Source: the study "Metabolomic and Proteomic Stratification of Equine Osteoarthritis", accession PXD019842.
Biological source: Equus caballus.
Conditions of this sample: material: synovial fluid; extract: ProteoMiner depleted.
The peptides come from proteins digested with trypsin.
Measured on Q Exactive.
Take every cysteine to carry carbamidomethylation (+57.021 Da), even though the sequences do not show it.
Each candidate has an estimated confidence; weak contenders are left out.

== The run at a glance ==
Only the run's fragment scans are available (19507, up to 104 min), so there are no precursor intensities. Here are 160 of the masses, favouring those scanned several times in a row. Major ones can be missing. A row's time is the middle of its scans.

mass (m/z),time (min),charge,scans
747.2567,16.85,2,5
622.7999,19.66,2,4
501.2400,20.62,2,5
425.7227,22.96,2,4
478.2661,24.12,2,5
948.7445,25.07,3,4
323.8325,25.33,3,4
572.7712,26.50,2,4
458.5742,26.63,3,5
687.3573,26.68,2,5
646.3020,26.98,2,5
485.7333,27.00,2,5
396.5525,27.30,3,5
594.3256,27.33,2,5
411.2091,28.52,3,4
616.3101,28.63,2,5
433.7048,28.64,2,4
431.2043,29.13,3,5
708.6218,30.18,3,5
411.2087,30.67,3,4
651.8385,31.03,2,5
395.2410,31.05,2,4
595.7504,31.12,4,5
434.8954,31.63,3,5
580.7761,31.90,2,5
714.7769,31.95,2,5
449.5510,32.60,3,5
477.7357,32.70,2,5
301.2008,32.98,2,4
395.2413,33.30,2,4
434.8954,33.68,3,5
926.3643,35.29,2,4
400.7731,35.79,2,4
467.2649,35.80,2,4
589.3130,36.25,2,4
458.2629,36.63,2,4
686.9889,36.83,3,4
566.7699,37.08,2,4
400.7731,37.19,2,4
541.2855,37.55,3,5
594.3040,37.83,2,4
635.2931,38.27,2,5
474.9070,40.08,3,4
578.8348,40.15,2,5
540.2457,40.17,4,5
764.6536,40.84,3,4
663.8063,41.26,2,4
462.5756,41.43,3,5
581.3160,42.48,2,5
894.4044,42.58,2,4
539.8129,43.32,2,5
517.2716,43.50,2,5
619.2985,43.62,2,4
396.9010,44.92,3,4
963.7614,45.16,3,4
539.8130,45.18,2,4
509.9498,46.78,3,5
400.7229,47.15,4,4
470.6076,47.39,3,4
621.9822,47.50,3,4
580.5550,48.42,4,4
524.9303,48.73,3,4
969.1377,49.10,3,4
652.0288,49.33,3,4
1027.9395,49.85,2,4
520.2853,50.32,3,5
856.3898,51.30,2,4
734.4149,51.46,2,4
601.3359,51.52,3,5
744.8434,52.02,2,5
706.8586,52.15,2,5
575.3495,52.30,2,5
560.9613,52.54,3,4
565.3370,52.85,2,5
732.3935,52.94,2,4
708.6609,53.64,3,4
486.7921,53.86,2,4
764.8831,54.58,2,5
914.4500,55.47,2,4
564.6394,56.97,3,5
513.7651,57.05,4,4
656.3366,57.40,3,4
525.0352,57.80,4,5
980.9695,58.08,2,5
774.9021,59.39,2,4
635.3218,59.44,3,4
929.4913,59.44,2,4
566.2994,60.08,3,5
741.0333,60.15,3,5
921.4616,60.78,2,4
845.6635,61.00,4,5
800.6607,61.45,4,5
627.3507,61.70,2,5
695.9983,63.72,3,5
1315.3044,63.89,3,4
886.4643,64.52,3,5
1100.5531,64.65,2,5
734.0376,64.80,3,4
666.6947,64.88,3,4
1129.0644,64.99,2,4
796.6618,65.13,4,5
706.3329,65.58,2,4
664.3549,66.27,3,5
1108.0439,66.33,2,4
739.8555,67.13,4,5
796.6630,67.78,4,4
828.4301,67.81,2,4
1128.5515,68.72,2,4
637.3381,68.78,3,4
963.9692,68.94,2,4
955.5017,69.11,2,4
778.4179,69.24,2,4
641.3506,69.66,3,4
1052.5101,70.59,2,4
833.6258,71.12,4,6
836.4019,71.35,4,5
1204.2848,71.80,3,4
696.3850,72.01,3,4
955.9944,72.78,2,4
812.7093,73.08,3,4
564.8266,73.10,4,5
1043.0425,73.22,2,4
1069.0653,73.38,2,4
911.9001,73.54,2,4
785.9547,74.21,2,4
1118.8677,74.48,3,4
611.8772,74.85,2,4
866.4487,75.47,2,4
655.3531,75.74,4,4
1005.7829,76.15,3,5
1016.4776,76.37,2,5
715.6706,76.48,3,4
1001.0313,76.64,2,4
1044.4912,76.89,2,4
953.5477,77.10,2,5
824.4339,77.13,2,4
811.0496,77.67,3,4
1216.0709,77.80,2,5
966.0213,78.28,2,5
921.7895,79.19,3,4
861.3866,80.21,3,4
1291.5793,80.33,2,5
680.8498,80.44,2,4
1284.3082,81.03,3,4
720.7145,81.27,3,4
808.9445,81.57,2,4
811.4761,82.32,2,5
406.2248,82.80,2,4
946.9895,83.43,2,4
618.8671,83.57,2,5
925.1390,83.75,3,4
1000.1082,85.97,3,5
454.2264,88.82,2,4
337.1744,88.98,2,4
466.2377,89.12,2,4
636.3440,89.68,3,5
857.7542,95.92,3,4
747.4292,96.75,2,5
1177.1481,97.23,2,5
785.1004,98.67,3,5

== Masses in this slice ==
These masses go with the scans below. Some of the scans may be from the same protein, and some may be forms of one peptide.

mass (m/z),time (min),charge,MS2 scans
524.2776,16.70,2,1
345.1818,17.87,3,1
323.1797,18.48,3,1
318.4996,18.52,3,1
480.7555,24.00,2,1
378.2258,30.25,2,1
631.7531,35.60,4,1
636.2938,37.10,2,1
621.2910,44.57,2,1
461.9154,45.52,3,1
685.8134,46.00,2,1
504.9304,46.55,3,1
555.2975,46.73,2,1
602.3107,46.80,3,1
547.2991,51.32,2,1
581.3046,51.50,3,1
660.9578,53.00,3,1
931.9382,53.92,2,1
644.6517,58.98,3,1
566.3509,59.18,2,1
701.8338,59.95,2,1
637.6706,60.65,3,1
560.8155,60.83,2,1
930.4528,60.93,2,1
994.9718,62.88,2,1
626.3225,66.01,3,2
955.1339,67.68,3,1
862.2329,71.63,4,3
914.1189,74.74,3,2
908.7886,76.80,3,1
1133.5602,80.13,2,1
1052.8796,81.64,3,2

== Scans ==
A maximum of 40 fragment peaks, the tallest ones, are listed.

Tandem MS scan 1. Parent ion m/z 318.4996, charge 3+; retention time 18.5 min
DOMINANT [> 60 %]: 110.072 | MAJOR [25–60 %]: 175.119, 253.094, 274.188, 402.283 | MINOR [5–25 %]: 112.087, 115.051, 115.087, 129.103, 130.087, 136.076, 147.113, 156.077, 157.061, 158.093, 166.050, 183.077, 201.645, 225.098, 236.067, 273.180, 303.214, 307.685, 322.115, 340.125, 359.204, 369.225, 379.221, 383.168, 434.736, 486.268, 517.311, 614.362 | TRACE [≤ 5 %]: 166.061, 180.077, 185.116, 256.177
Assignments: H immonium = 110.07 | internal DH = 253.09 | y3 = 402.28 | y3++ = 201.65 | y1-H2O = 129.10 | y5 = 614.36 | y1 = 147.11 | y4 = 517.31 | internal DH-CO = 225.10 | y2 = 303.21 | y1-NH3 = 130.09 | R-NH3 immonium = 112.09 | b3-H2O = 322.12 | b3 = 340.13 | y5++ = 307.69 | internal VR = 256.18
Best candidate: SDHPDVRK (0.99)
Protein: 10-formyltetrahydrofolate dehydrogenase (ALDH1L1, H9H007)

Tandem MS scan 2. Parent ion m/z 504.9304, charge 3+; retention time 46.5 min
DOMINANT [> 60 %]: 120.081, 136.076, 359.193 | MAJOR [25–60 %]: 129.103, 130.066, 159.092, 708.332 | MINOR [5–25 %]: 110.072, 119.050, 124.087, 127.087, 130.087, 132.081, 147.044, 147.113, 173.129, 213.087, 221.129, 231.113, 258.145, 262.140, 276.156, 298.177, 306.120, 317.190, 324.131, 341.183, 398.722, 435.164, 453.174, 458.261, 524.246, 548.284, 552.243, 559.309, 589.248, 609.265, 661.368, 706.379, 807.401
Assignments: y3 = 359.19 | F immonium = 120.08 | b7 = 708.33 | y1-H2O = 129.10 | y1 = 147.11 | b4 = 453.17 | y2 = 262.14 | b5 = 552.24 | H immonium = 110.07 | b3 = 324.13 | internal PD = 213.09 | y4 = 458.26 | y1-NH3 = 130.09 | y6 = 706.38 | y5 = 559.31 | b4-H2O = 435.16 | b8 = 807.40 | y3-H2O = 341.18 | b3-H2O = 306.12 | a5 = 524.25 | internal TVP = 298.18
Best candidate: EGHEVVGVFTVPDK (0.99)
Protein: 10-formyltetrahydrofolate dehydrogenase (ALDH1L1, H9H007)

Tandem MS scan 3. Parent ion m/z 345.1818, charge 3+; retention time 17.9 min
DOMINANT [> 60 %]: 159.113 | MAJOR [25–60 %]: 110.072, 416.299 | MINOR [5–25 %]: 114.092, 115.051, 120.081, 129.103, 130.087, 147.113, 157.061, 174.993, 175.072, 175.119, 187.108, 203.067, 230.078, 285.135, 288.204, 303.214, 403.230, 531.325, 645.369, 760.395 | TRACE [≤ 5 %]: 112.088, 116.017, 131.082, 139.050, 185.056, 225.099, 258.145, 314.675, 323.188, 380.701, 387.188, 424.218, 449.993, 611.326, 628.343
Assignments: a2 = 159.11 | y3 = 416.30 | y1-H2O = 129.10 | internal SD-CO = 175.07 | y5 = 645.37 | internal SD = 203.07 | y1 = 147.11 | y1-NH3 = 130.09 | y2 = 303.21 | y4 = 531.33 | b2 = 187.11 | y6 = 760.40 | internal DN = 230.08 | y5++ = 323.19 | y5-NH3 = 628.34 | internal SD-H2O = 185.06 | R-NH3 immonium = 112.09 | y7++ = 424.22 | y6++ = 380.70 | y5-NH3++ = 314.68
Best candidate: SVSDNDIRK (0.99)
Protein: Transitional endoplasmic reticulum ATPase (VCP, A0A3Q2HWP9)

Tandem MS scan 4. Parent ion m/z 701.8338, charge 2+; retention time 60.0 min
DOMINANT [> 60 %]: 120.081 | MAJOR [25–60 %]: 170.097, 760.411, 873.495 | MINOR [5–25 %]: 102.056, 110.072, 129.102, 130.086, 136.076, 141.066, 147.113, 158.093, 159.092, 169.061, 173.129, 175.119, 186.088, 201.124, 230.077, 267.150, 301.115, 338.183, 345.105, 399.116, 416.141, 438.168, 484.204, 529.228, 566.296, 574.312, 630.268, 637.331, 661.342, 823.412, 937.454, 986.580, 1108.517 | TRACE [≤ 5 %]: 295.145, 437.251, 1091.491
Assignments: F immonium = 120.08 | y1 = 175.12 | a2 = 267.15 | y9 = 1108.52 | y5 = 637.33 | Y immonium = 136.08 | y6 = 823.41 | W immonium = 159.09 | y4 = 566.30 | E immonium = 102.06 | y7 = 937.45 | y1-NH3 = 158.09 | y2 = 338.18 | y9-NH3 = 1091.49 | b2 = 295.15 | y3 = 437.25
Best candidate: FFGNNWAEVYR (0.99)
Protein: NADP-dependent oxidoreductase domain-containing protein (F7C0U4)
Apparently also in the isolation window: ANDDIIVSWVNR/2 at m/z 701.36, with b2 = 186.09 | b3 = 301.12 | b4 = 416.14 | b5 = 529.23 | y4 = 574.31 | y5 = 661.34 | y6 = 760.41 | y7 = 873.50 | y8 = 986.58

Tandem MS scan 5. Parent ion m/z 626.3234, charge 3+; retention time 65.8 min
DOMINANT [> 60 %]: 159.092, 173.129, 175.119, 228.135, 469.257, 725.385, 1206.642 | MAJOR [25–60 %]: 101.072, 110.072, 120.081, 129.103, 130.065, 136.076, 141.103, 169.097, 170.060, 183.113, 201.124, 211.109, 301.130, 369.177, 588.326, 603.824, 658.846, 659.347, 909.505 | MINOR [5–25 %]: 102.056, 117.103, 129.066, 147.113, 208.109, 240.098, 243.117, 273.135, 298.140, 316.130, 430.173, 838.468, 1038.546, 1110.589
Assignments: W immonium = 159.09 | y10 = 1206.64 | y1 = 175.12 | y5 = 725.39 | b2 = 228.14 | y10++ = 603.82 | H immonium = 110.07 | y4 = 588.33 | Q immonium = 101.07 | internal NW = 301.13 | internal PA-CO = 141.10 | y11-H2O++ iso1 = 659.35 | internal PAEA = 369.18 | y11-H2O++ = 658.85 | b2-NH3 = 211.11 | y7 = 909.51 | internal PA = 169.10 | internal NW-CO = 273.14 | internal PAE = 298.14 | internal WE = 316.13 | y8 = 1038.55 | y6 = 838.47 | E immonium = 102.06 | internal NWE = 430.17
Best candidate: INWEQPAEAIHNWIR (0.99)
Protein: 10-formyltetrahydrofolate dehydrogenase (ALDH1L1, H9H007)

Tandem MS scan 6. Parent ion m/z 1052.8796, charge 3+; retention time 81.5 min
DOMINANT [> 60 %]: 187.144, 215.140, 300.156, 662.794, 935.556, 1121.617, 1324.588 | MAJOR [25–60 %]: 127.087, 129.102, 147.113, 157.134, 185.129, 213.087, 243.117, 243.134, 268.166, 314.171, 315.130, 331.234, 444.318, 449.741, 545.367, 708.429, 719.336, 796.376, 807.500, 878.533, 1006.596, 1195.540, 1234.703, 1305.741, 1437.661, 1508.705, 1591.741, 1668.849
Assignments: b11++ = 662.79 | b3 = 300.16 | b11 = 1324.59 | internal TI-CO = 187.14 | y9 = 935.56 | y11 = 1121.62 | internal TI = 215.14 | b13 = 1508.71 | y10 = 1006.60 | y6 = 708.43 | y12 = 1234.70 | b2 = 185.13 | y3 = 331.23 | b14-H2O++ = 796.38 | internal EL = 243.13 | b12++ = 719.34 | a2 = 157.13 | b14-H2O = 1591.74 | internal DAGA = 315.13 | b12 = 1437.66 | y8 = 878.53 | y13 = 1305.74 | b10 = 1195.54 | y4 = 444.32 | y7 = 807.50 | internal ELA = 314.17 | y1 = 147.11 | y1-H2O = 129.10 | y5 = 545.37
Best candidate: LADLMEQHQEELATIEALDAGAVYTLALK (0.99)
Protein: 10-formyltetrahydrofolate dehydrogenase (ALDH1L1, H9H007)

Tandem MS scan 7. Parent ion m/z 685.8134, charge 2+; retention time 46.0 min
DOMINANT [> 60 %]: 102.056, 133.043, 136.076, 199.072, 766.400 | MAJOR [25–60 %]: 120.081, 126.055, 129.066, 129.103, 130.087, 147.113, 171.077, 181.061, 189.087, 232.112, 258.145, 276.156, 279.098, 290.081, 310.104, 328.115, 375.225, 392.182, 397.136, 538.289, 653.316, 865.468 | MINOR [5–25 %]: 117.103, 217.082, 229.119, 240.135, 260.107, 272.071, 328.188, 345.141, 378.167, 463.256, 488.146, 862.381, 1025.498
Assignments: a1 = 102.06 | b2-H2O = 199.07 | C(cam) immonium = 133.04 | y6 = 766.40 | Y immonium = 136.08 | y2-H2O = 258.15 | y1-H2O = 129.10 | y5 = 653.32 | y1 = 147.11 | y2 = 276.16 | y4 = 538.29 | internal CV-CO = 232.11 | internal IDY = 392.18 | a2 = 189.09 | y3 = 375.23 | y7 = 865.47 | b3-H2O = 328.12 | y1-NH3 = 130.09 | internal EC = 290.08 | internal DY = 279.10 | b2 = 217.08 | internal ID = 229.12 | internal CV = 260.11 | internal EC-H2O = 272.07 | internal VID = 328.19 | y8 = 1025.50 | b4-H2O = 488.15 | internal DYV = 378.17
Best candidate: ESECVIDYVEK (0.99)
Protein: 10-formyltetrahydrofolate dehydrogenase (ALDH1L1, H9H007)

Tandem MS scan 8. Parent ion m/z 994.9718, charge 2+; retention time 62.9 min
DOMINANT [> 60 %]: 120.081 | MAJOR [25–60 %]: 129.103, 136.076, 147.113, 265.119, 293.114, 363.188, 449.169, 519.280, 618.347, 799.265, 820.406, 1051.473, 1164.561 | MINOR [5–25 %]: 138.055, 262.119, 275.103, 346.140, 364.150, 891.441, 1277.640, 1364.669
Assignments: F immonium = 120.08 | a2 = 265.12 | y5 = 519.28 | y3 = 363.19 | y10 = 1051.47 | y11 = 1164.56 | y1-H2O = 129.10 | b2 = 293.11 | Y immonium = 136.08 | y6 = 618.35 | y8 = 820.41 | y1 = 147.11 | b3-H2O = 346.14 | y9 = 891.44 | b3 = 364.15 | internal FN = 262.12 | y12 = 1277.64 | y13 = 1364.67 | b2-H2O = 275.10
Best candidate: EYAFNSLLCASDVGVSEK (0.99)
Protein: Alpha-2-macroglobulin (A2M, F6QAD8)

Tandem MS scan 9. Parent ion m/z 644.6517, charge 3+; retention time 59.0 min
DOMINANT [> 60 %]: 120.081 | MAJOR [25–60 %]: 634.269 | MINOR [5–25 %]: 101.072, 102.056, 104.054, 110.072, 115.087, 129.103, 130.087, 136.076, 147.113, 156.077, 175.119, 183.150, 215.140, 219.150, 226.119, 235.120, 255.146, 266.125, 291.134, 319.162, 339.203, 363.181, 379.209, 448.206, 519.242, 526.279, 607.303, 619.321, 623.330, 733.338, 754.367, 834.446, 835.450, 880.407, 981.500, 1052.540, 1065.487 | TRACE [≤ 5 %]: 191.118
Assignments: F immonium = 120.08 | y6 = 634.27 | y7 = 733.34 | y3 = 319.16 | y5 = 519.24 | H immonium = 110.07 | y1-H2O = 129.10 | Q immonium = 101.07 | y1 = 147.11 | y8 = 880.41 | y11 = 1065.49 | y1-NH3 = 130.09 | b6 = 754.37 | M immonium = 104.05 | internal PH = 235.12 | b5 = 607.30 | internal HQ = 266.13 | E immonium = 102.06 | internal HQL = 379.21 | y4 = 448.21 | internal PHQ = 363.18 | internal PHQLF = 623.33 | b9 = 981.50 | internal HQLF = 526.28 | b10 = 1052.54
Best candidate: MPHQLFIGGAFVDAEGDK (0.99)
Protein: 10-formyltetrahydrofolate dehydrogenase (ALDH1L1, H9H007)

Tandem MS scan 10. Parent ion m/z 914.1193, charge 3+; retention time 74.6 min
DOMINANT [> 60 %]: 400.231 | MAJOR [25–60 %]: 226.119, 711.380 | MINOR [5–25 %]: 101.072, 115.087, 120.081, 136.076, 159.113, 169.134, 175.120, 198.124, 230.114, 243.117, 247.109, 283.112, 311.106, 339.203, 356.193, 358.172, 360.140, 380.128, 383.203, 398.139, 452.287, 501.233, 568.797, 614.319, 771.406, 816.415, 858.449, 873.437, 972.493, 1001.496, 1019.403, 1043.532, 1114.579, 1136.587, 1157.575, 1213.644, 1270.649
Assignments: y3 = 400.23 | internal PQ = 226.12 | y6 = 711.38 | internal LPQ = 339.20 | y1 = 175.12 | Y immonium = 136.08 | y10 = 1157.58 | b2 = 311.11 | a2 = 283.11 | y7 = 858.45 | b3 = 398.14 | y8 = 972.49 | y9 = 1043.53 | internal LPQL = 452.29 | internal PQ-CO = 198.12 | b3-H2O = 380.13 | b8 = 1019.40 | internal TEE = 360.14 | b2-CH4SO = 247.11 | F immonium = 120.08 | Q immonium = 101.07 | y11 = 1270.65 | y3-NH3 = 383.20 | y6++ = 356.19
Best candidate: M[Oxidation]YSYVTEELPQLINANFPVDPQR (0.99)
Protein: S-formylglutathione hydrolase (ESD, F6XS05)

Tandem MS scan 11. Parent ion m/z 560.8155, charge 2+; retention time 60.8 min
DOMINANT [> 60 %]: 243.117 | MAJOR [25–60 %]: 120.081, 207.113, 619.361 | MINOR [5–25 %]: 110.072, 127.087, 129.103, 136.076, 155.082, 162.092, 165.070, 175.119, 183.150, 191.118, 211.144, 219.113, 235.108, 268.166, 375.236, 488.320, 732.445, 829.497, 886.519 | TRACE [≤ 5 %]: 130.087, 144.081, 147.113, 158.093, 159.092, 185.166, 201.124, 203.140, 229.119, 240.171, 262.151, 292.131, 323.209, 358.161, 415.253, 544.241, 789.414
Assignments: a2 = 207.11 | F immonium = 120.08 | y5 = 619.36 | y8 = 886.52 | internal GP = 155.08 | internal PI-CO = 183.15 | y4 = 488.32 | internal GP-CO = 127.09 | y6 = 732.45 | y1 = 175.12 | y3 = 375.24 | y7 = 829.50 | b2 = 235.11 | internal PI = 211.14 | internal GPI = 268.17 | internal IS = 201.12 | y2 = 262.15 | b3 = 292.13 | y1-NH3 = 158.09 | y7++ = 415.25
Best candidate: SFGPIMIISR (0.99)
Protein: 10-formyltetrahydrofolate dehydrogenase (ALDH1L1, H9H007)

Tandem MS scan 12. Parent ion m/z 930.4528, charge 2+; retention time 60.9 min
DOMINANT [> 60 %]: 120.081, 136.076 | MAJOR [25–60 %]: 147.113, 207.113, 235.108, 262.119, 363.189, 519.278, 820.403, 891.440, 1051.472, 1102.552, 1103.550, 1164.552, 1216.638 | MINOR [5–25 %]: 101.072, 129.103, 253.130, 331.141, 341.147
Relative to scan 8, this peptide measures about 129.04 Da lighter. Recurring here: that scan's y1, y3, y5, y8, y9, y10 and y11. Moved by the same mass: scan 8's b3 to 235.11 (b2 here).
Assignments: F immonium = 120.08 | Y immonium = 136.08 | a2 = 207.11 | y3 = 363.19 | b2 = 235.11 | y5 = 519.28 | internal FN = 262.12 | y10 = 1051.47 | y1 = 147.11 | y8 = 820.40 | y9 = 891.44 | y11 = 1164.55 | y1-H2O = 129.10
Best candidate: YAFNSLLCASDVGVSEK (0.99)
Protein: Alpha-2-macroglobulin (A2M, F6QAD8)

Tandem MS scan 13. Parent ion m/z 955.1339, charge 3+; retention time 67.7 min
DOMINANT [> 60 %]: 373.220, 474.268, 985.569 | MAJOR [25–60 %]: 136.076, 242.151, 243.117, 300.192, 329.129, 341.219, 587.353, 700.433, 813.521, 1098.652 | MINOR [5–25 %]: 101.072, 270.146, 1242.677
Assignments: y3 = 373.22 | y4 = 474.27 | y9 = 985.57 | y5 = 587.35 | y7 = 813.52 | internal LQ = 242.15 | y10 = 1098.65 | y6 = 700.43 | Y immonium = 136.08 | b3-H2O = 270.15 | Q immonium = 101.07
Best candidate: SSLQYSSPAPDGCGEQTLGDLLLTPTR (0.90)
Protein: Trifunctional purine biosynthetic protein adenosine-3 (GART, F6UW37)

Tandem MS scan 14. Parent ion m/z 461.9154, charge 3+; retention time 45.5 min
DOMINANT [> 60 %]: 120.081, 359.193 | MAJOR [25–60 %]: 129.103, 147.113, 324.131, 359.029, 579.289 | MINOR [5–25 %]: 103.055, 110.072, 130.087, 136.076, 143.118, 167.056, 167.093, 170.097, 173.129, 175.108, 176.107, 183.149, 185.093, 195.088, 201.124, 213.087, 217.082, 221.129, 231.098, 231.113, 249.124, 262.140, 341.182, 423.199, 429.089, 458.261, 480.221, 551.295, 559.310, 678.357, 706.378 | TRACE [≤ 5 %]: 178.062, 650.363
Compared with scan 2, this peptide measures about 129.05 Da lighter. Shared peaks include scan 2's y1, y2, y3, y4, y5 and y6. Moved by the same mass: that scan's b3 to 195.09 (b2 here), b4 to 324.13 (b3 here), b5 to 423.20 (b4 here), b7 to 579.29 (b6 here), b8 to 678.36 (b7 here).
Assignments: F immonium = 120.08 | y3 = 359.19 | b3 = 324.13 | b6 = 579.29 | y1-H2O = 129.10 | y1 = 147.11 | b2 = 195.09 | y2 = 262.14 | H immonium = 110.07 | internal PD = 213.09 | b4 = 423.20 | y1-NH3 = 130.09 | y4 = 458.26 | b7 = 678.36 | internal TV-CO = 173.13 | internal TV = 201.12 | y5 = 559.31 | internal FT-H2O = 231.11 | y6 = 706.38 | a6 = 551.30 | a2 = 167.09 | internal FT-CO = 221.13 | y3-H2O = 341.18 | internal PD-CO = 185.09 | internal FT = 249.12 | a7 = 650.36
Best candidate: GHEVVGVFTVPDK (0.99)
Protein: 10-formyltetrahydrofolate dehydrogenase (ALDH1L1, H9H007)

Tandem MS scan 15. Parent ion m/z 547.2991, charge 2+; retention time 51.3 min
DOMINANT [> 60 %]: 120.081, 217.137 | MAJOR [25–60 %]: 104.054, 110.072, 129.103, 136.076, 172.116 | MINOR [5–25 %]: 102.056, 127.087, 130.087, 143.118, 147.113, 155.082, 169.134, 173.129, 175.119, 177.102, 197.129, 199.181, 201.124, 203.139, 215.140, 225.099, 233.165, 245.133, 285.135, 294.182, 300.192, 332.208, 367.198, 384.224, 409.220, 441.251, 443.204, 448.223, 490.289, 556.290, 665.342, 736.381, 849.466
Assignments: a2 = 217.14 | F immonium = 120.08 | y1-H2O = 129.10 | H immonium = 110.07 | M immonium = 104.05 | y1 = 147.11 | b2 = 245.13 | y7 = 849.47 | y1-NH3 = 130.09 | y6 = 736.38 | y5 = 665.34 | y3 = 441.25 | internal LASH = 409.22 | internal HF = 285.14 | internal ASHF = 443.20 | internal SH = 225.10 | y2 = 294.18
Best candidate: MILASHFFK (0.99)
Protein: 10-formyltetrahydrofolate dehydrogenase (ALDH1L1, H9H007)

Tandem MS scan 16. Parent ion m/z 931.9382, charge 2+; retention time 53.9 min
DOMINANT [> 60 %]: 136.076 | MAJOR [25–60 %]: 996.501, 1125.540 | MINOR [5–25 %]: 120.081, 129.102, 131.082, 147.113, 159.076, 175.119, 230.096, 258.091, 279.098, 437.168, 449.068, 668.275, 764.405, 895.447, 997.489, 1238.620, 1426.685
Assignments: Y immonium = 136.08 | y9 = 1125.54 | y8 = 996.50 | y1 = 175.12 | a2 = 131.08 | internal YD = 279.10 | y10 = 1238.62 | b2 = 159.08 | y7 = 895.45 | y6 = 764.41 | b4 = 437.17
Best candidate: SAYDSTIETMNYAQIR (0.99)
Protein: ATP-citrate synthase (ACLY, A0A3Q2HPV4)

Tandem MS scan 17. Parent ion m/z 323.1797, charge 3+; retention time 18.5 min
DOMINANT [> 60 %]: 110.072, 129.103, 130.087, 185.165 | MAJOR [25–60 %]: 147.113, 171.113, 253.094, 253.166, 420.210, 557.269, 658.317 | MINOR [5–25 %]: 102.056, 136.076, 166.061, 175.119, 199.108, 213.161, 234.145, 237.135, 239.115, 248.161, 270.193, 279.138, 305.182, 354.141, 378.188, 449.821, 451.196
Assignments: y1-H2O = 129.10 | a2 = 185.17 | H immonium = 110.07 | y1-NH3 = 130.09 | y1 = 147.11 | internal HD = 253.09 | internal PT-CO = 171.11 | y6 = 658.32 | y4 = 420.21 | y5 = 557.27 | internal TH = 239.12 | y2 = 234.15 | internal THD = 354.14 | y5++ = 279.14 | y7++ = 378.19 | y3 = 305.18 | internal PTHD = 451.20 | internal PT = 199.11 | b2 = 213.16
Best candidate: VLPTHDASK (0.99)
Protein: Filamin A (FLNA, F7BH02)

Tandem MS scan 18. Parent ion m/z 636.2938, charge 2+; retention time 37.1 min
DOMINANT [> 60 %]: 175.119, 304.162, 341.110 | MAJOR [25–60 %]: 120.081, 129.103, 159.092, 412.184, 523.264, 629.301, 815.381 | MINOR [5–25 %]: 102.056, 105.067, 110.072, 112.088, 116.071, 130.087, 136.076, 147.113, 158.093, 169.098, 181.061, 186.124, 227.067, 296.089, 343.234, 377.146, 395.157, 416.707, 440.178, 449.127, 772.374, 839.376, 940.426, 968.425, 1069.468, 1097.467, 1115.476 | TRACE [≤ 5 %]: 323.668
Assignments: y1 = 175.12 | y2 = 304.16 | b3 = 341.11 | y8++ = 523.26 | y5-NH3 = 629.30 | y6-NH3 = 815.38 | a4 = 412.18 | W immonium = 159.09 | b4 = 440.18 | R-NH3 immonium = 112.09 | b8 = 968.43 | b2 = 227.07 | a9 = 1069.47 | a8 = 940.43 | b9 = 1097.47 | y6++ = 416.71 | y1-NH3 = 158.09 | b7 = 839.38 | E immonium = 102.06 | y5++ = 323.67
Best candidate: [Gln->pyro-Glu]-QDNVWGREER (0.99)
Protein: Galectin (LGALS3, A0A3Q2GXQ7)

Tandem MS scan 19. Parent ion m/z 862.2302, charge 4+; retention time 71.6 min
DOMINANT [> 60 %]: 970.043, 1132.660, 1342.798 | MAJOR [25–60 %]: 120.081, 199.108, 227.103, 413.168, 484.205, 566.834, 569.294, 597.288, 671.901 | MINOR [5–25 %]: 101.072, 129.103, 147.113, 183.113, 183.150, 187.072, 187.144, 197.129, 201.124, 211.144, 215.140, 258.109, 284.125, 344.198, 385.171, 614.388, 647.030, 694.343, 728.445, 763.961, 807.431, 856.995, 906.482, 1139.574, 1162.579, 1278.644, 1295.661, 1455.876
Assignments: y13 = 1342.80 | y11 = 1132.66 | y19++ = 970.04 | y11++ = 566.83 | internal PEGEAL = 597.29 | F immonium = 120.08 | internal PE = 227.10 | internal PEGEA = 484.21 | internal PEGE = 413.17 | internal PE-CO = 199.11 | y13++ = 671.90 | internal PEG = 284.13 | internal LP-CO = 183.15 | internal GEA = 258.11 | y17++ = 857.00 | y19+++ = 647.03 | b2 = 215.14 | b3-H2O = 344.20 | internal LP = 211.14 | y14++ = 728.45 | b12 = 1295.66 | internal TV = 201.12 | internal TV-H2O = 183.11 | a2 = 187.14 | b10 = 1139.57 | y1 = 147.11 | y15++ = 763.96 | y6 = 614.39 | internal EG = 187.07 | y14 = 1455.88 | b2-H2O = 197.13 | y1-H2O = 129.10 | b12-NH3 = 1278.64
Best candidate: LTFFNSTLNTVGLVPEGEALPIPGAHRPGLVTK (0.90)
Protein: 10-formyltetrahydrofolate dehydrogenase (ALDH1L1, H9H007)

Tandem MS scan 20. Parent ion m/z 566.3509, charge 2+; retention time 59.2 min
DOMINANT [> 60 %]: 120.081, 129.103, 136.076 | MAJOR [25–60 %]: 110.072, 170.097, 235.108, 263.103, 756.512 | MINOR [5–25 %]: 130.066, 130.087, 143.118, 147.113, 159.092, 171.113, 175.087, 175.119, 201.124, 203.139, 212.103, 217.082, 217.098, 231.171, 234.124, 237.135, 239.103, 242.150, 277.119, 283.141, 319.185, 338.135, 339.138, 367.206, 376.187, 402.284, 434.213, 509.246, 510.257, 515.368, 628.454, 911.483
Assignments: F immonium = 120.08 | y1-H2O = 129.10 | a2 = 235.11 | b2 = 263.10 | y6 = 756.51 | y1 = 147.11 | y5 = 628.45 | y1-NH3 = 130.09 | y3 = 402.28 | y4 = 515.37 | b3 = 376.19
Best candidate: DFIQLLVRK (0.99)
Protein: 10-formyltetrahydrofolate dehydrogenase (ALDH1L1, H9H007)

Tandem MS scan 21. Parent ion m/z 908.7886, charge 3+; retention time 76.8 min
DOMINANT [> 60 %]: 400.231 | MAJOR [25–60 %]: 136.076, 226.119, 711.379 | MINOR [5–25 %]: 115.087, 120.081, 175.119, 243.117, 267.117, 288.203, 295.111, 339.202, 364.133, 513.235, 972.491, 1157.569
Against scan 10, this peptide measures about 15.99 Da lighter. Shared peaks include that scan's y1, y3, y6, y8 and y10. Shifted by that mass: scan 10's b2 to 295.11.
Assignments: y3 = 400.23 | y6 = 711.38 | internal PQ = 226.12 | Y immonium = 136.08 | F immonium = 120.08 | y1 = 175.12 | a2 = 267.12 | internal YSYV = 513.24 | b3-H2O = 364.13 | y10 = 1157.57 | y8 = 972.49 | internal LPQ = 339.20 | b2 = 295.11
Best candidate: MYSYVTEELPQLINANFPVDPQR (0.90)
Protein: S-formylglutathione hydrolase (ESD, F6XS05)

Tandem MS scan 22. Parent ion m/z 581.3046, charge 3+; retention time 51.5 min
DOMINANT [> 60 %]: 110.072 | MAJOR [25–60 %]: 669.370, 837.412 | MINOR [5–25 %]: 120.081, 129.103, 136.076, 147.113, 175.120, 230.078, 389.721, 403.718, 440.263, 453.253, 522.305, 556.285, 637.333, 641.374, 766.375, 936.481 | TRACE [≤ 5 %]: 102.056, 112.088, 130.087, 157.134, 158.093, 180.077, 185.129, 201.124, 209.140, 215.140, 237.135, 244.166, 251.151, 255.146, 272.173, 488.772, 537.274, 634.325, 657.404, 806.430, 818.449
Assignments: H immonium = 110.07 | b6 = 669.37 | y7 = 837.41 | b7++ = 403.72 | y8 = 936.48 | a6 = 641.37 | F immonium = 120.08 | y4 = 522.31 | y1 = 175.12 | b5 = 556.29 | y6 = 766.38 | y5 = 637.33 | b8++ = 453.25 | b7 = 806.43 | internal IS = 201.12 | a1 = 102.06 | internal HV = 237.14 | y1-NH3 = 158.09 | internal HV-CO = 209.14 | internal AL = 185.13 | R-NH3 immonium = 112.09 | y9++ = 537.27 | internal LH = 251.15 | b9++ = 488.77 | internal AL-CO = 157.13
Best candidate: ERQAALHVAEDFISR (0.99)
Protein: Macrophage-capping protein (CAPG, A0A3Q2H7R9)

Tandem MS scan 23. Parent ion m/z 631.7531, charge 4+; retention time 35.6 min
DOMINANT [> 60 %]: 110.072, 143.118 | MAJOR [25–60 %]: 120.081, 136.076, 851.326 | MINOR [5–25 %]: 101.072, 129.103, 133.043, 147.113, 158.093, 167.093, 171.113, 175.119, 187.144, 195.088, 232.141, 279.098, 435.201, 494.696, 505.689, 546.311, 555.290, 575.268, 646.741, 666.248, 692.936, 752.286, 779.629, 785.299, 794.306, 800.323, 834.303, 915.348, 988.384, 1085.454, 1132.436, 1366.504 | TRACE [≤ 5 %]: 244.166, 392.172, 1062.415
Assignments: a2 = 143.12 | H immonium = 110.07 | F immonium = 120.08 | y7 = 851.33 | Y immonium = 136.08 | y19+++ = 785.30 | b2 = 171.11 | y1 = 175.12 | y8++ = 494.70 | C(cam) immonium = 133.04 | y5 = 666.25 | y11++ = 646.74 | internal GH = 195.09 | internal GH-CO = 167.09 | y6 = 794.31 | y10 = 1132.44 | Q immonium = 101.07 | y8 = 988.38 | y1-NH3 = 158.09 | b9 = 1085.45 | internal YDR = 435.20 | y2 = 232.14 | y7-NH3 = 834.30 | internal YD = 279.10 | y3 = 392.17
Best candidate: AVYDRYSDDFCSGHGQCNCGR (0.99)
Protein: Integrin beta-like protein 1 (ITGBL1, A0A9L0SZM1)

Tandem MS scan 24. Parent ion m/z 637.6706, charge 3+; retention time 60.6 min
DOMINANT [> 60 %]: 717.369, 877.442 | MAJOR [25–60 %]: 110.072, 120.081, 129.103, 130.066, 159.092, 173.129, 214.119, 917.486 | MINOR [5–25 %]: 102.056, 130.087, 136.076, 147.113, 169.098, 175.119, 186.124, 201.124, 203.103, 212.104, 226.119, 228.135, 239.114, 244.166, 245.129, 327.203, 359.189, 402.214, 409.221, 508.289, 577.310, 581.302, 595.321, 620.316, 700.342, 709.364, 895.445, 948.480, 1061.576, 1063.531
Assignments: y6 = 717.37 | internal GGV = 214.12 | internal SI-CO = 173.13 | W immonium = 159.09 | y8 = 917.49 | F immonium = 120.08 | H immonium = 110.07 | internal SI = 201.12 | b9 = 895.45 | b2 = 239.11 | y1 = 175.12 | b4 = 409.22 | b5 = 508.29 | y3-NH3 = 402.21 | b6 = 595.32 | y6++ = 359.19 | y6-NH3 = 700.34 | b6-H2O = 577.31 | b11-H2O = 1063.53 | internal PN = 212.10 | y5 = 620.32 | y4-NH3++ = 245.13
Best candidate: HTAVVSWGGVSIPNSPFR (0.99)
Protein: Filamin A (FLNA, F7BH02)

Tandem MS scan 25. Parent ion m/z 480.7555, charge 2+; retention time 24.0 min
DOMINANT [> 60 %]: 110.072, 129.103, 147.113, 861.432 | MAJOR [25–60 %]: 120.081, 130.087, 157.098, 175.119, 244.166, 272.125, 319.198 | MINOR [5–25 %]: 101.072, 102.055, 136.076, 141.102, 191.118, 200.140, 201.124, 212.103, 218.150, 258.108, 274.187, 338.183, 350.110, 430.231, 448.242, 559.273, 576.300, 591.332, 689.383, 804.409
Assignments: a2 = 129.10 | y8 = 861.43 | y1 = 147.11 | y1-NH3 = 130.09 | b2 = 157.10 | y3 = 319.20 | b3 = 272.13 | y6 = 689.38 | Q immonium = 101.07 | y7 = 804.41 | internal QE = 258.11 | y2-NH3 = 201.12 | y5 = 576.30 | y4 = 448.24 | y4-H2O = 430.23 | y2 = 218.15 | y5-NH3 = 559.27 | E immonium = 102.06 | y2-H2O = 200.14
Best candidate: VGDLQETAK (0.99)
Protein: Fibulin-1 (FBLN1, A0A3Q2GXX5)

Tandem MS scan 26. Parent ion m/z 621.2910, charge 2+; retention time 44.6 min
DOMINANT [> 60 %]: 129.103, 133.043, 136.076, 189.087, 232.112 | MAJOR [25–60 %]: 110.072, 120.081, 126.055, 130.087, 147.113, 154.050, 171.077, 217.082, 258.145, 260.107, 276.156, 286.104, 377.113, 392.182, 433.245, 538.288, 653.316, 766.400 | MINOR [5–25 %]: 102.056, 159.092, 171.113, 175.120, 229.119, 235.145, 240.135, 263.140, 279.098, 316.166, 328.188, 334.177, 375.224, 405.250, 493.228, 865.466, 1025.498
Against scan 7, this peptide measures about 129.04 Da lighter. Recurring here: scan 7's y1, y2, y3, y4, y5, y6, y7 and y8.
Assignments: a2 = 189.09 | C(cam) immonium = 133.04 | y1-H2O = 129.10 | Y immonium = 136.08 | internal CV-CO = 232.11 | b2 = 217.08 | y6 = 766.40 | y1 = 147.11 | y2-H2O = 258.15 | y2 = 276.16 | y5 = 653.32 | b3 = 377.11 | internal CV = 260.11 | y4 = 538.29 | y1-NH3 = 130.09 | internal IDY = 392.18 | internal YV-CO = 235.15 | E immonium = 102.06 | y3 = 375.22 | y7 = 865.47 | internal ID = 229.12 | internal YV = 263.14 | internal VID = 328.19 | internal DY = 279.10 | y8 = 1025.50
Best candidate: SECVIDYVEK (0.99)
Protein: 10-formyltetrahydrofolate dehydrogenase (ALDH1L1, H9H007)

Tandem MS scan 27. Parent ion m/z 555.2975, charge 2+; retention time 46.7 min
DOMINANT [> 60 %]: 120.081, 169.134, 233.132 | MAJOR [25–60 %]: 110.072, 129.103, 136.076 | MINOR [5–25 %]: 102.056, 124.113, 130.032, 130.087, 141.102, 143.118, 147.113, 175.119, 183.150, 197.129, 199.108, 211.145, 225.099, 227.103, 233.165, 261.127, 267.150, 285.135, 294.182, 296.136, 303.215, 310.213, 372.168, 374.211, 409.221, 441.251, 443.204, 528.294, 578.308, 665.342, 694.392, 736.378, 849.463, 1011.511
Against scan 15, this peptide measures about 16.00 Da heavier. Shared peaks include that scan's y1, y2, y3, y5, y6 and y7. Moved by the same mass: scan 15's b2 to 261.13.
Assignments: a2 = 233.13 | F immonium = 120.08 | y1-H2O = 129.10 | H immonium = 110.07 | y7 = 849.46 | y1 = 147.11 | b2 = 261.13 | y6 = 736.38 | y1-NH3 = 130.09 | y3 = 441.25 | internal SHF = 372.17 | internal ASH = 296.14 | y2 = 294.18 | y5 = 665.34 | internal HF = 285.14 | internal ASHF = 443.20 | b3 = 374.21 | y4 = 578.31 | b3-CH4SO = 310.21 | internal SH = 225.10 | b2-CH4SO = 197.13 | internal LASH = 409.22
Best candidate: M[Oxidation]ILASHFFK (0.99)
Protein: 10-formyltetrahydrofolate dehydrogenase (ALDH1L1, H9H007)

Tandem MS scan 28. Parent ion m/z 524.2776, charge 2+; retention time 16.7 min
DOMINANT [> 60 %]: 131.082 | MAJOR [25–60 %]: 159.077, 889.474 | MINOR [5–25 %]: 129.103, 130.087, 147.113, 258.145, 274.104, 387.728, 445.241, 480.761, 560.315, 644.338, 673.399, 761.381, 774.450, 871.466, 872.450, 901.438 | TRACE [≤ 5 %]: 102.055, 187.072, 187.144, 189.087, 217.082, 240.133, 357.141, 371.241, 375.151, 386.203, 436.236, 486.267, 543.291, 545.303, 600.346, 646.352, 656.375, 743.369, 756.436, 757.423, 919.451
Assignments: a2 = 131.08 | b2 = 159.08 | y7 = 889.47 | y6 = 774.45 | y1 = 147.11 | y1-H2O = 129.10 | y1-NH3 = 130.09 | y7++ = 445.24 | b3 = 274.10 | y5 = 673.40 | y6++ = 387.73 | y4 = 560.32 | y8++ = 480.76 | y7-NH3 = 872.45 | y7-H2O = 871.47 | y2-H2O = 258.15 | b6 = 644.34 | b8 = 901.44 | y6-NH3 = 757.42 | internal DT = 217.08 | internal DT-CO = 189.09 | internal AD = 187.07 | y4-NH3 = 543.29 | y5-NH3 = 656.38 | internal DTLR = 486.27 | y3-H2O = 386.20 | y6-H2O = 756.44 | E immonium = 102.06 | b4 = 375.15 | b4-H2O = 357.14 | internal TLR = 371.24 | y7-H2O++ = 436.24
Best candidate: SADTLRQEK (0.99)
Protein: Fibulin-1 (FBLN1, A0A3Q2GXX5)

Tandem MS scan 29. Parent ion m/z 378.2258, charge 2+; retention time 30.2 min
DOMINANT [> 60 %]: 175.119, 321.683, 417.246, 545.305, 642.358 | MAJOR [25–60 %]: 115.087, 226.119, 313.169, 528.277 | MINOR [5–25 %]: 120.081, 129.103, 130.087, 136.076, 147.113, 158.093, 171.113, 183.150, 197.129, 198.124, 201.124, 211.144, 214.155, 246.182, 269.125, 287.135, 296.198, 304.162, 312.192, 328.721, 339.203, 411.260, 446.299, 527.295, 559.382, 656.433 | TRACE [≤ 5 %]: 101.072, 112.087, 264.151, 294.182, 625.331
Assignments: y6 = 545.31 | y7++ = 321.68 | y7 = 642.36 | y4 = 417.25 | internal PGA = 226.12 | y7-NH3++ = 313.17 | y6-NH3 = 528.28 | a2 = 183.15 | y1 = 147.11 | y1-H2O = 129.10 | y2 = 246.18 | b2 = 211.14 | y1-NH3 = 130.09 | b4 = 339.20 | y7-NH3 = 625.33
Best candidate: LPGANGVK (0.60); or PLQGNVK (0.40)
More than one peptide fits the precursor and some of the fragments.
Protein: Collagen type XXV alpha 1 chain (COL25A1, A0A5F5PE79), if the peptide is right

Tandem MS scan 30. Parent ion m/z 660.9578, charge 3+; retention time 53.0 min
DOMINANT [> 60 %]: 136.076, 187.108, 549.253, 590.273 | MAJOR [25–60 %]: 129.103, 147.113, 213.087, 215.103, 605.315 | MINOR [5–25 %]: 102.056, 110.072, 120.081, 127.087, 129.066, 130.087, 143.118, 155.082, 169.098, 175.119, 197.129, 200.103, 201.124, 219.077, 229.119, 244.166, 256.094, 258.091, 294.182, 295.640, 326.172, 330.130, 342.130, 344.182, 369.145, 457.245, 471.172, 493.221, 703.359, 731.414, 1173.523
Assignments: Y immonium = 136.08 | y5 = 590.27 | a2 = 187.11 | b2 = 215.10 | b3 = 330.13 | y5++ = 295.64 | E immonium = 102.06 | y1 = 175.12 | y6 = 703.36 | internal PDE = 342.13 | y10 = 1173.52 | internal PDEE = 471.17 | y4 = 493.22
Best candidate: DVDIDSYPDEELPCSAR (0.90)
Protein: Thrombospondin-4 (THBS4, F7E0P3)

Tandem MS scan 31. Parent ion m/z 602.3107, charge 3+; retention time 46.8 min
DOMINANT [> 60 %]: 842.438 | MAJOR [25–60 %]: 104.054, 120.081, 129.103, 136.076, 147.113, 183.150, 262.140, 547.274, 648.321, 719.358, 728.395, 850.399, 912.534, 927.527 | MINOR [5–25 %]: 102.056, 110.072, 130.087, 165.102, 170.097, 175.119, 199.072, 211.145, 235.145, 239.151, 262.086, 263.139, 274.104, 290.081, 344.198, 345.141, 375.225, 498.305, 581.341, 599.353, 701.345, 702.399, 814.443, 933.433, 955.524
Assignments: b7 = 842.44 | y7 = 719.36 | y1-H2O = 129.10 | y1 = 147.11 | M immonium = 104.05 | a8 = 927.53 | y6 = 648.32 | b6 = 728.40 | y2 = 262.14 | y8 = 850.40 | y5 = 547.27 | b8 = 955.52 | y1-NH3 = 130.09 | E immonium = 102.06 | y3 = 375.23 | internal TGD = 274.10 | internal TEN = 345.14 | b4 = 498.31 | b5 = 599.35 | y7-H2O = 701.35 | b5-H2O = 581.34 | a7 = 814.44 | b2-NH3 = 239.15
Best candidate: VREITENLMATGDLDK (0.99)
Protein: Lymphocyte cytosolic protein 1 (LCP1, A0A5F5Q0H5)

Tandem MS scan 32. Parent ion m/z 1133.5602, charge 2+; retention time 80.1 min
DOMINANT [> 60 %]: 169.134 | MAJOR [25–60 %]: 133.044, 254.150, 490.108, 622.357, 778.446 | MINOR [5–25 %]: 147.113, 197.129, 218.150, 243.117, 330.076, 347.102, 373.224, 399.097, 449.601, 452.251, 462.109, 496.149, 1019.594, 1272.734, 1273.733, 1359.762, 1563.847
Assignments: internal PV-CO = 169.13 | a1 = 133.04 | internal PVG = 254.15 | y8 = 778.45 | y6 = 622.36 | y14 = 1359.76 | y16 = 1563.85 | b3 = 347.10 | y4 = 452.25 | y13 iso1 = 1273.73 | y13 = 1272.73 | internal PV = 197.13 | y10 = 1019.59 | y1 = 147.11 | y2 = 218.15
Best candidate: CDACPVGFSGPVLQGVGISFAK (0.90)
Protein: Thrombospondin-4 (THBS4, F7E0P3)

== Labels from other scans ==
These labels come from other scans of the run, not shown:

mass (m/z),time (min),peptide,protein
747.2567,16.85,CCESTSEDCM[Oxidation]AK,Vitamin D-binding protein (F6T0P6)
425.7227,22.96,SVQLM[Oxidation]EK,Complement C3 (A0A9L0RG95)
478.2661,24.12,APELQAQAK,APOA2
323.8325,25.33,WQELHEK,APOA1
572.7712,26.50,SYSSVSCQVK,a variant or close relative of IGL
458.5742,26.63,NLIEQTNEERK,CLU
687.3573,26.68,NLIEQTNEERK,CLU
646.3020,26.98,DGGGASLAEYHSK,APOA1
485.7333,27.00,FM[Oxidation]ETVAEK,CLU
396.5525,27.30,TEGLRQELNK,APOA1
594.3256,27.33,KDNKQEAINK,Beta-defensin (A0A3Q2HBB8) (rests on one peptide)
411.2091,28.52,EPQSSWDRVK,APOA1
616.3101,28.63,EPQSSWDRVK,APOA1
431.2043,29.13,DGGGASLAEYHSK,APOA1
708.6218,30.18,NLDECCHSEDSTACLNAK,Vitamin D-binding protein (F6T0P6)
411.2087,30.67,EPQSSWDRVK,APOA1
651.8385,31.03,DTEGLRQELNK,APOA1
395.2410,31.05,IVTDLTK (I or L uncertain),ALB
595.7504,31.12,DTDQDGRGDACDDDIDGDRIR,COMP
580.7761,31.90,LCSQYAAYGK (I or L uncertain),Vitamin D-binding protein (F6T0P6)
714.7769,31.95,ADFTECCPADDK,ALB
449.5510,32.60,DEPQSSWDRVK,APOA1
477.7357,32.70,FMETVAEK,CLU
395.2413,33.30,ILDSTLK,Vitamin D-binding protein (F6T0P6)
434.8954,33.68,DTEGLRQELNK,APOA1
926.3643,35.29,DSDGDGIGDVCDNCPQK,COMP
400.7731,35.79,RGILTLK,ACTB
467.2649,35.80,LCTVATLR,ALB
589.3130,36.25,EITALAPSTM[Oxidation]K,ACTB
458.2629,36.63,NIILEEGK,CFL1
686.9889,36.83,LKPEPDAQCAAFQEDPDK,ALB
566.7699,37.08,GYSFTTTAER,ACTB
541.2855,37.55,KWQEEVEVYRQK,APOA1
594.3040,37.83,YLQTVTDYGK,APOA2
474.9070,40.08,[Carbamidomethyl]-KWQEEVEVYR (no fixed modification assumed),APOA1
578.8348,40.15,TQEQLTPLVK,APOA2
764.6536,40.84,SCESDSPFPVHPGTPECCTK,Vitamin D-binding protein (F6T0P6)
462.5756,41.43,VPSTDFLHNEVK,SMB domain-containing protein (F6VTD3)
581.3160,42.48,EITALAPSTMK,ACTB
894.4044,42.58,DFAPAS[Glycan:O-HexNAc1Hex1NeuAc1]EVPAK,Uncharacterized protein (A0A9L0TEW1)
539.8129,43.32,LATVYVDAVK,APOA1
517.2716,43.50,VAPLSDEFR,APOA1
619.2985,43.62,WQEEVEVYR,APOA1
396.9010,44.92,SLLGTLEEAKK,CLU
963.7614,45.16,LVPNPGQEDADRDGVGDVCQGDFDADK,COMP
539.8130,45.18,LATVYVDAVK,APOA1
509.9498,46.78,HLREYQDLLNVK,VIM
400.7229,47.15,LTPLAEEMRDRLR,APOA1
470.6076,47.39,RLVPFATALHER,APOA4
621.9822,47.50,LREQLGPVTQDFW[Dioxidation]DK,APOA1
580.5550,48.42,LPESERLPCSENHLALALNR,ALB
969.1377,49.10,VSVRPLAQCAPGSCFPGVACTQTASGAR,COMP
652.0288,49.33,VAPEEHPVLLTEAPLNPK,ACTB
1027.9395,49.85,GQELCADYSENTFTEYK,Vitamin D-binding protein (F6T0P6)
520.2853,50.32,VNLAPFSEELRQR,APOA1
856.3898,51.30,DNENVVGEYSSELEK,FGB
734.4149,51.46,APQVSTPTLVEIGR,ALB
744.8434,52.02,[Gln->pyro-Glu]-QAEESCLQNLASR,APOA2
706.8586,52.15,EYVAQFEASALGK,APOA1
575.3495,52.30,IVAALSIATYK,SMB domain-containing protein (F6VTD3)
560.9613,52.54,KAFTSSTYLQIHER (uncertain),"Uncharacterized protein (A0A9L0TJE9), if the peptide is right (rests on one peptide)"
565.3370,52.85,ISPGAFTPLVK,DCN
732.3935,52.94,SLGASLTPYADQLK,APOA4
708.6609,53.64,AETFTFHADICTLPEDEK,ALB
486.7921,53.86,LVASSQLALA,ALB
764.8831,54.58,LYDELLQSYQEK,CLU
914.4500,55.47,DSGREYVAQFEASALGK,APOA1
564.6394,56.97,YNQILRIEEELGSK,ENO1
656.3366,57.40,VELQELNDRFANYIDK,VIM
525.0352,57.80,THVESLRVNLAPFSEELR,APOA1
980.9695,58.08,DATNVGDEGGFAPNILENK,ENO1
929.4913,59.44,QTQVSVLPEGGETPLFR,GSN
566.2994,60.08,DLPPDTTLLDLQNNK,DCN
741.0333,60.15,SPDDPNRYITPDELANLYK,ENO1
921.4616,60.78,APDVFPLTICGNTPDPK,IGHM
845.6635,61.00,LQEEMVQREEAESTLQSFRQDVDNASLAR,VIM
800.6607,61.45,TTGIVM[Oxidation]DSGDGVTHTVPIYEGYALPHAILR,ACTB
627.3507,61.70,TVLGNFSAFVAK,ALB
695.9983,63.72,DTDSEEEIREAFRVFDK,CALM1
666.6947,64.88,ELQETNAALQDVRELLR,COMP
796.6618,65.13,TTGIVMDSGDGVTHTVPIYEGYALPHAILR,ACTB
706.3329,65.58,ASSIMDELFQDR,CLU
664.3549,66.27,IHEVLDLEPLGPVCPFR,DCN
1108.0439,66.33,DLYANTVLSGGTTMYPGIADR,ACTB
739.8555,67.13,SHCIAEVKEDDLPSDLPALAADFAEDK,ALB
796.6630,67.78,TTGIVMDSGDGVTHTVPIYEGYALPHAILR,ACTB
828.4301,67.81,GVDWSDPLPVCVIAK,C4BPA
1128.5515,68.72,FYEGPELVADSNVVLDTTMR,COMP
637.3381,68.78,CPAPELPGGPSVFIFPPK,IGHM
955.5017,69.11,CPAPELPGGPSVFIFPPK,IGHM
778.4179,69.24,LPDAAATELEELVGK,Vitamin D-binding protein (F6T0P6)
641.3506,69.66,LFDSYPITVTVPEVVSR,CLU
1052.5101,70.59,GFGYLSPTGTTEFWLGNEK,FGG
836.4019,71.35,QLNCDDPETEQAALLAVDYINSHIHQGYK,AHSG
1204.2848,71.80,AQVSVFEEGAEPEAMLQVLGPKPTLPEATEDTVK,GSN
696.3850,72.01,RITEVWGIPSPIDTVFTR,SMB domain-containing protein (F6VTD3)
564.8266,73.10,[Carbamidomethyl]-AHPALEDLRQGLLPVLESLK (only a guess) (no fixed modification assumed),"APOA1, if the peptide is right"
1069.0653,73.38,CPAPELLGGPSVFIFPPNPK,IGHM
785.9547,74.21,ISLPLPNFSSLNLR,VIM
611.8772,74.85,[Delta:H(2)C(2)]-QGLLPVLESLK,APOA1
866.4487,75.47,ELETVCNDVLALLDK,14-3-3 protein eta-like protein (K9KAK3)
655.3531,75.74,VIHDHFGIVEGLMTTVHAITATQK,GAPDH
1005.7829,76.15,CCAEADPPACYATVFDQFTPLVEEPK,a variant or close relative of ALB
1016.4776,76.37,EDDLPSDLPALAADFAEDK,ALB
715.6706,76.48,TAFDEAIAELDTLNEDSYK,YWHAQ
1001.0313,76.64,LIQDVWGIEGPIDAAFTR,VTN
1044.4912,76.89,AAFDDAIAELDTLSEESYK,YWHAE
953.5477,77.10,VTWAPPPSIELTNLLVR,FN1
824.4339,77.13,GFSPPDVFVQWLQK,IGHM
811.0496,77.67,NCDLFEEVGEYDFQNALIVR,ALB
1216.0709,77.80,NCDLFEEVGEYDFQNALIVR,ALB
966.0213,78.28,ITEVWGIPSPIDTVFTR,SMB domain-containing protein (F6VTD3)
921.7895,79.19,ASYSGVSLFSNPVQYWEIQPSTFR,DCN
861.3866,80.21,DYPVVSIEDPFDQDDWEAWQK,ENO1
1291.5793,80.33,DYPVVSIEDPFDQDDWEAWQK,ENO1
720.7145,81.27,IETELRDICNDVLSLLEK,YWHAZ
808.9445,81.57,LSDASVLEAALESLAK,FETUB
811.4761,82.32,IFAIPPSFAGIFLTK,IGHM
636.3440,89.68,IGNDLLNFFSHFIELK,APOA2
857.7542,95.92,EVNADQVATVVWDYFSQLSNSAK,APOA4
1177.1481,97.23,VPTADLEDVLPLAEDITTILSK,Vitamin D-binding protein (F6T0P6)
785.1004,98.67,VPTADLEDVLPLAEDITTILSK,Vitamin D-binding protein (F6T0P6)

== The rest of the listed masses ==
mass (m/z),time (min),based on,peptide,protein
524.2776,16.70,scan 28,SADTLRQEK,FBLN1
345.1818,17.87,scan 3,SVSDNDIRK,VCP
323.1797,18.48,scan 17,VLPTHDASK,FLNA
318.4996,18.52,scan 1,SDHPDVRK,ALDH1L1
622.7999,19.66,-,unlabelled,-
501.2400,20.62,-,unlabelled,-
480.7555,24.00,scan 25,VGDLQETAK,FBLN1
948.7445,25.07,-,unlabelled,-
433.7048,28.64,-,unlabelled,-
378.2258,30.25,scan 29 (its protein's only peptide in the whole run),LPGANGVK (uncertain),"COL25A1, if the peptide is right (rests on one peptide)"
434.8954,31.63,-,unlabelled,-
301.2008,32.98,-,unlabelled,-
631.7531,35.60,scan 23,AVYDRYSDDFCSGHGQCNCGR,ITGBL1
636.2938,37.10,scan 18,[Gln->pyro-Glu]-QDNVWGREER,LGALS3
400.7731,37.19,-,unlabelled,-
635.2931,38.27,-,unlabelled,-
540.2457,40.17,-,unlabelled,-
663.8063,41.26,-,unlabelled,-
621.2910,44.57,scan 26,SECVIDYVEK,ALDH1L1
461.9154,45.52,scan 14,GHEVVGVFTVPDK,ALDH1L1
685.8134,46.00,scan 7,ESECVIDYVEK,ALDH1L1
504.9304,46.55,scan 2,EGHEVVGVFTVPDK,ALDH1L1
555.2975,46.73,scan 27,M[Oxidation]ILASHFFK,ALDH1L1
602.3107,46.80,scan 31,VREITENLMATGDLDK,LCP1
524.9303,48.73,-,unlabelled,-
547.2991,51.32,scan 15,MILASHFFK,ALDH1L1
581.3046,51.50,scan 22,ERQAALHVAEDFISR,CAPG
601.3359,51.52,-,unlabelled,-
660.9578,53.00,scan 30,DVDIDSYPDEELPCSAR,THBS4
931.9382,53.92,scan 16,SAYDSTIETMNYAQIR,ACLY
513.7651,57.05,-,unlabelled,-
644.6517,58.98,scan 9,MPHQLFIGGAFVDAEGDK,ALDH1L1
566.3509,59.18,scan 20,DFIQLLVRK,ALDH1L1
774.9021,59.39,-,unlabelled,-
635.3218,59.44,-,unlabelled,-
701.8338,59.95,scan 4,FFGNNWAEVYR,NADP-dependent oxidoreductase domain-containing protein (F7C0U4)
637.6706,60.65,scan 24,HTAVVSWGGVSIPNSPFR,FLNA
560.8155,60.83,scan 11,SFGPIMIISR,ALDH1L1
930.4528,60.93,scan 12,YAFNSLLCASDVGVSEK,A2M
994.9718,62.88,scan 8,EYAFNSLLCASDVGVSEK,A2M
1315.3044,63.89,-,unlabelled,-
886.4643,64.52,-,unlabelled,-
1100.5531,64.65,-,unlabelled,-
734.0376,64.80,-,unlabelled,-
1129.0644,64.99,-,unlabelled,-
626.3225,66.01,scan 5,INWEQPAEAIHNWIR,ALDH1L1
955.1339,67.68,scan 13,SSLQYSSPAPDGCGEQTLGDLLLTPTR,GART
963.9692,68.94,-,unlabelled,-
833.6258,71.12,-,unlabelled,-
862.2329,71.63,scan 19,LTFFNSTLNTVGLVPEGEALPIPGAHRPGLVTK,ALDH1L1
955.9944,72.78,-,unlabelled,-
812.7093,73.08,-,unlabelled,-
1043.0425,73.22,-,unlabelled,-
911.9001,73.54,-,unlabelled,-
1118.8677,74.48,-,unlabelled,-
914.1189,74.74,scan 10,M[Oxidation]YSYVTEELPQLINANFPVDPQR,ESD
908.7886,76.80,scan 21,MYSYVTEELPQLINANFPVDPQR,ESD
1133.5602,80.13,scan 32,CDACPVGFSGPVLQGVGISFAK,THBS4
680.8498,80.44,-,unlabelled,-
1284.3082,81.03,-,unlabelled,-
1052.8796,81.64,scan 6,LADLMEQHQEELATIEALDAGAVYTLALK,ALDH1L1
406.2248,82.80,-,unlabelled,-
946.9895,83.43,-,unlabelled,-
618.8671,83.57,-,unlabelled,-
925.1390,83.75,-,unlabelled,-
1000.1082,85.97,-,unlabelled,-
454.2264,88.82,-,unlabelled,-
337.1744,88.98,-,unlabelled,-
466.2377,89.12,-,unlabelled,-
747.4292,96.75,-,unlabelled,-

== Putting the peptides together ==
- Scans 1, 2, 5, 6, 7, 9, 11, 14, 15, 19, 20, 26 and 27: 12 peptides of 10-formyltetrahydrofolate dehydrogenase (ALDH1L1, H9H007). These scans cover residues 22-35, 211-225, 242-274, 311-319, 398-406, 413-423, 432-449, 504-532, 650-657 and 817-826 of its 914 residues.
- Scans 8 and 12: 2 peptides of Alpha-2-macroglobulin (A2M, F6QAD8). These scans cover residues 908-925 of its 1467 residues.
- Scans 17 and 24: 2 peptides of Filamin A (FLNA, F7BH02). These scans cover residues 743-760 and 1539-1547 of its 2647 residues.
- Scans 25 and 28: 2 peptides of Fibulin-1 (FBLN1, A0A3Q2GXX5). These scans cover residues 157-165 and 565-573 of its 705 residues.
- Scans 30 and 32: 2 peptides of Thrombospondin-4 (THBS4, F7E0P3). These scans cover residues 350-371 and 464-480 of its 961 residues.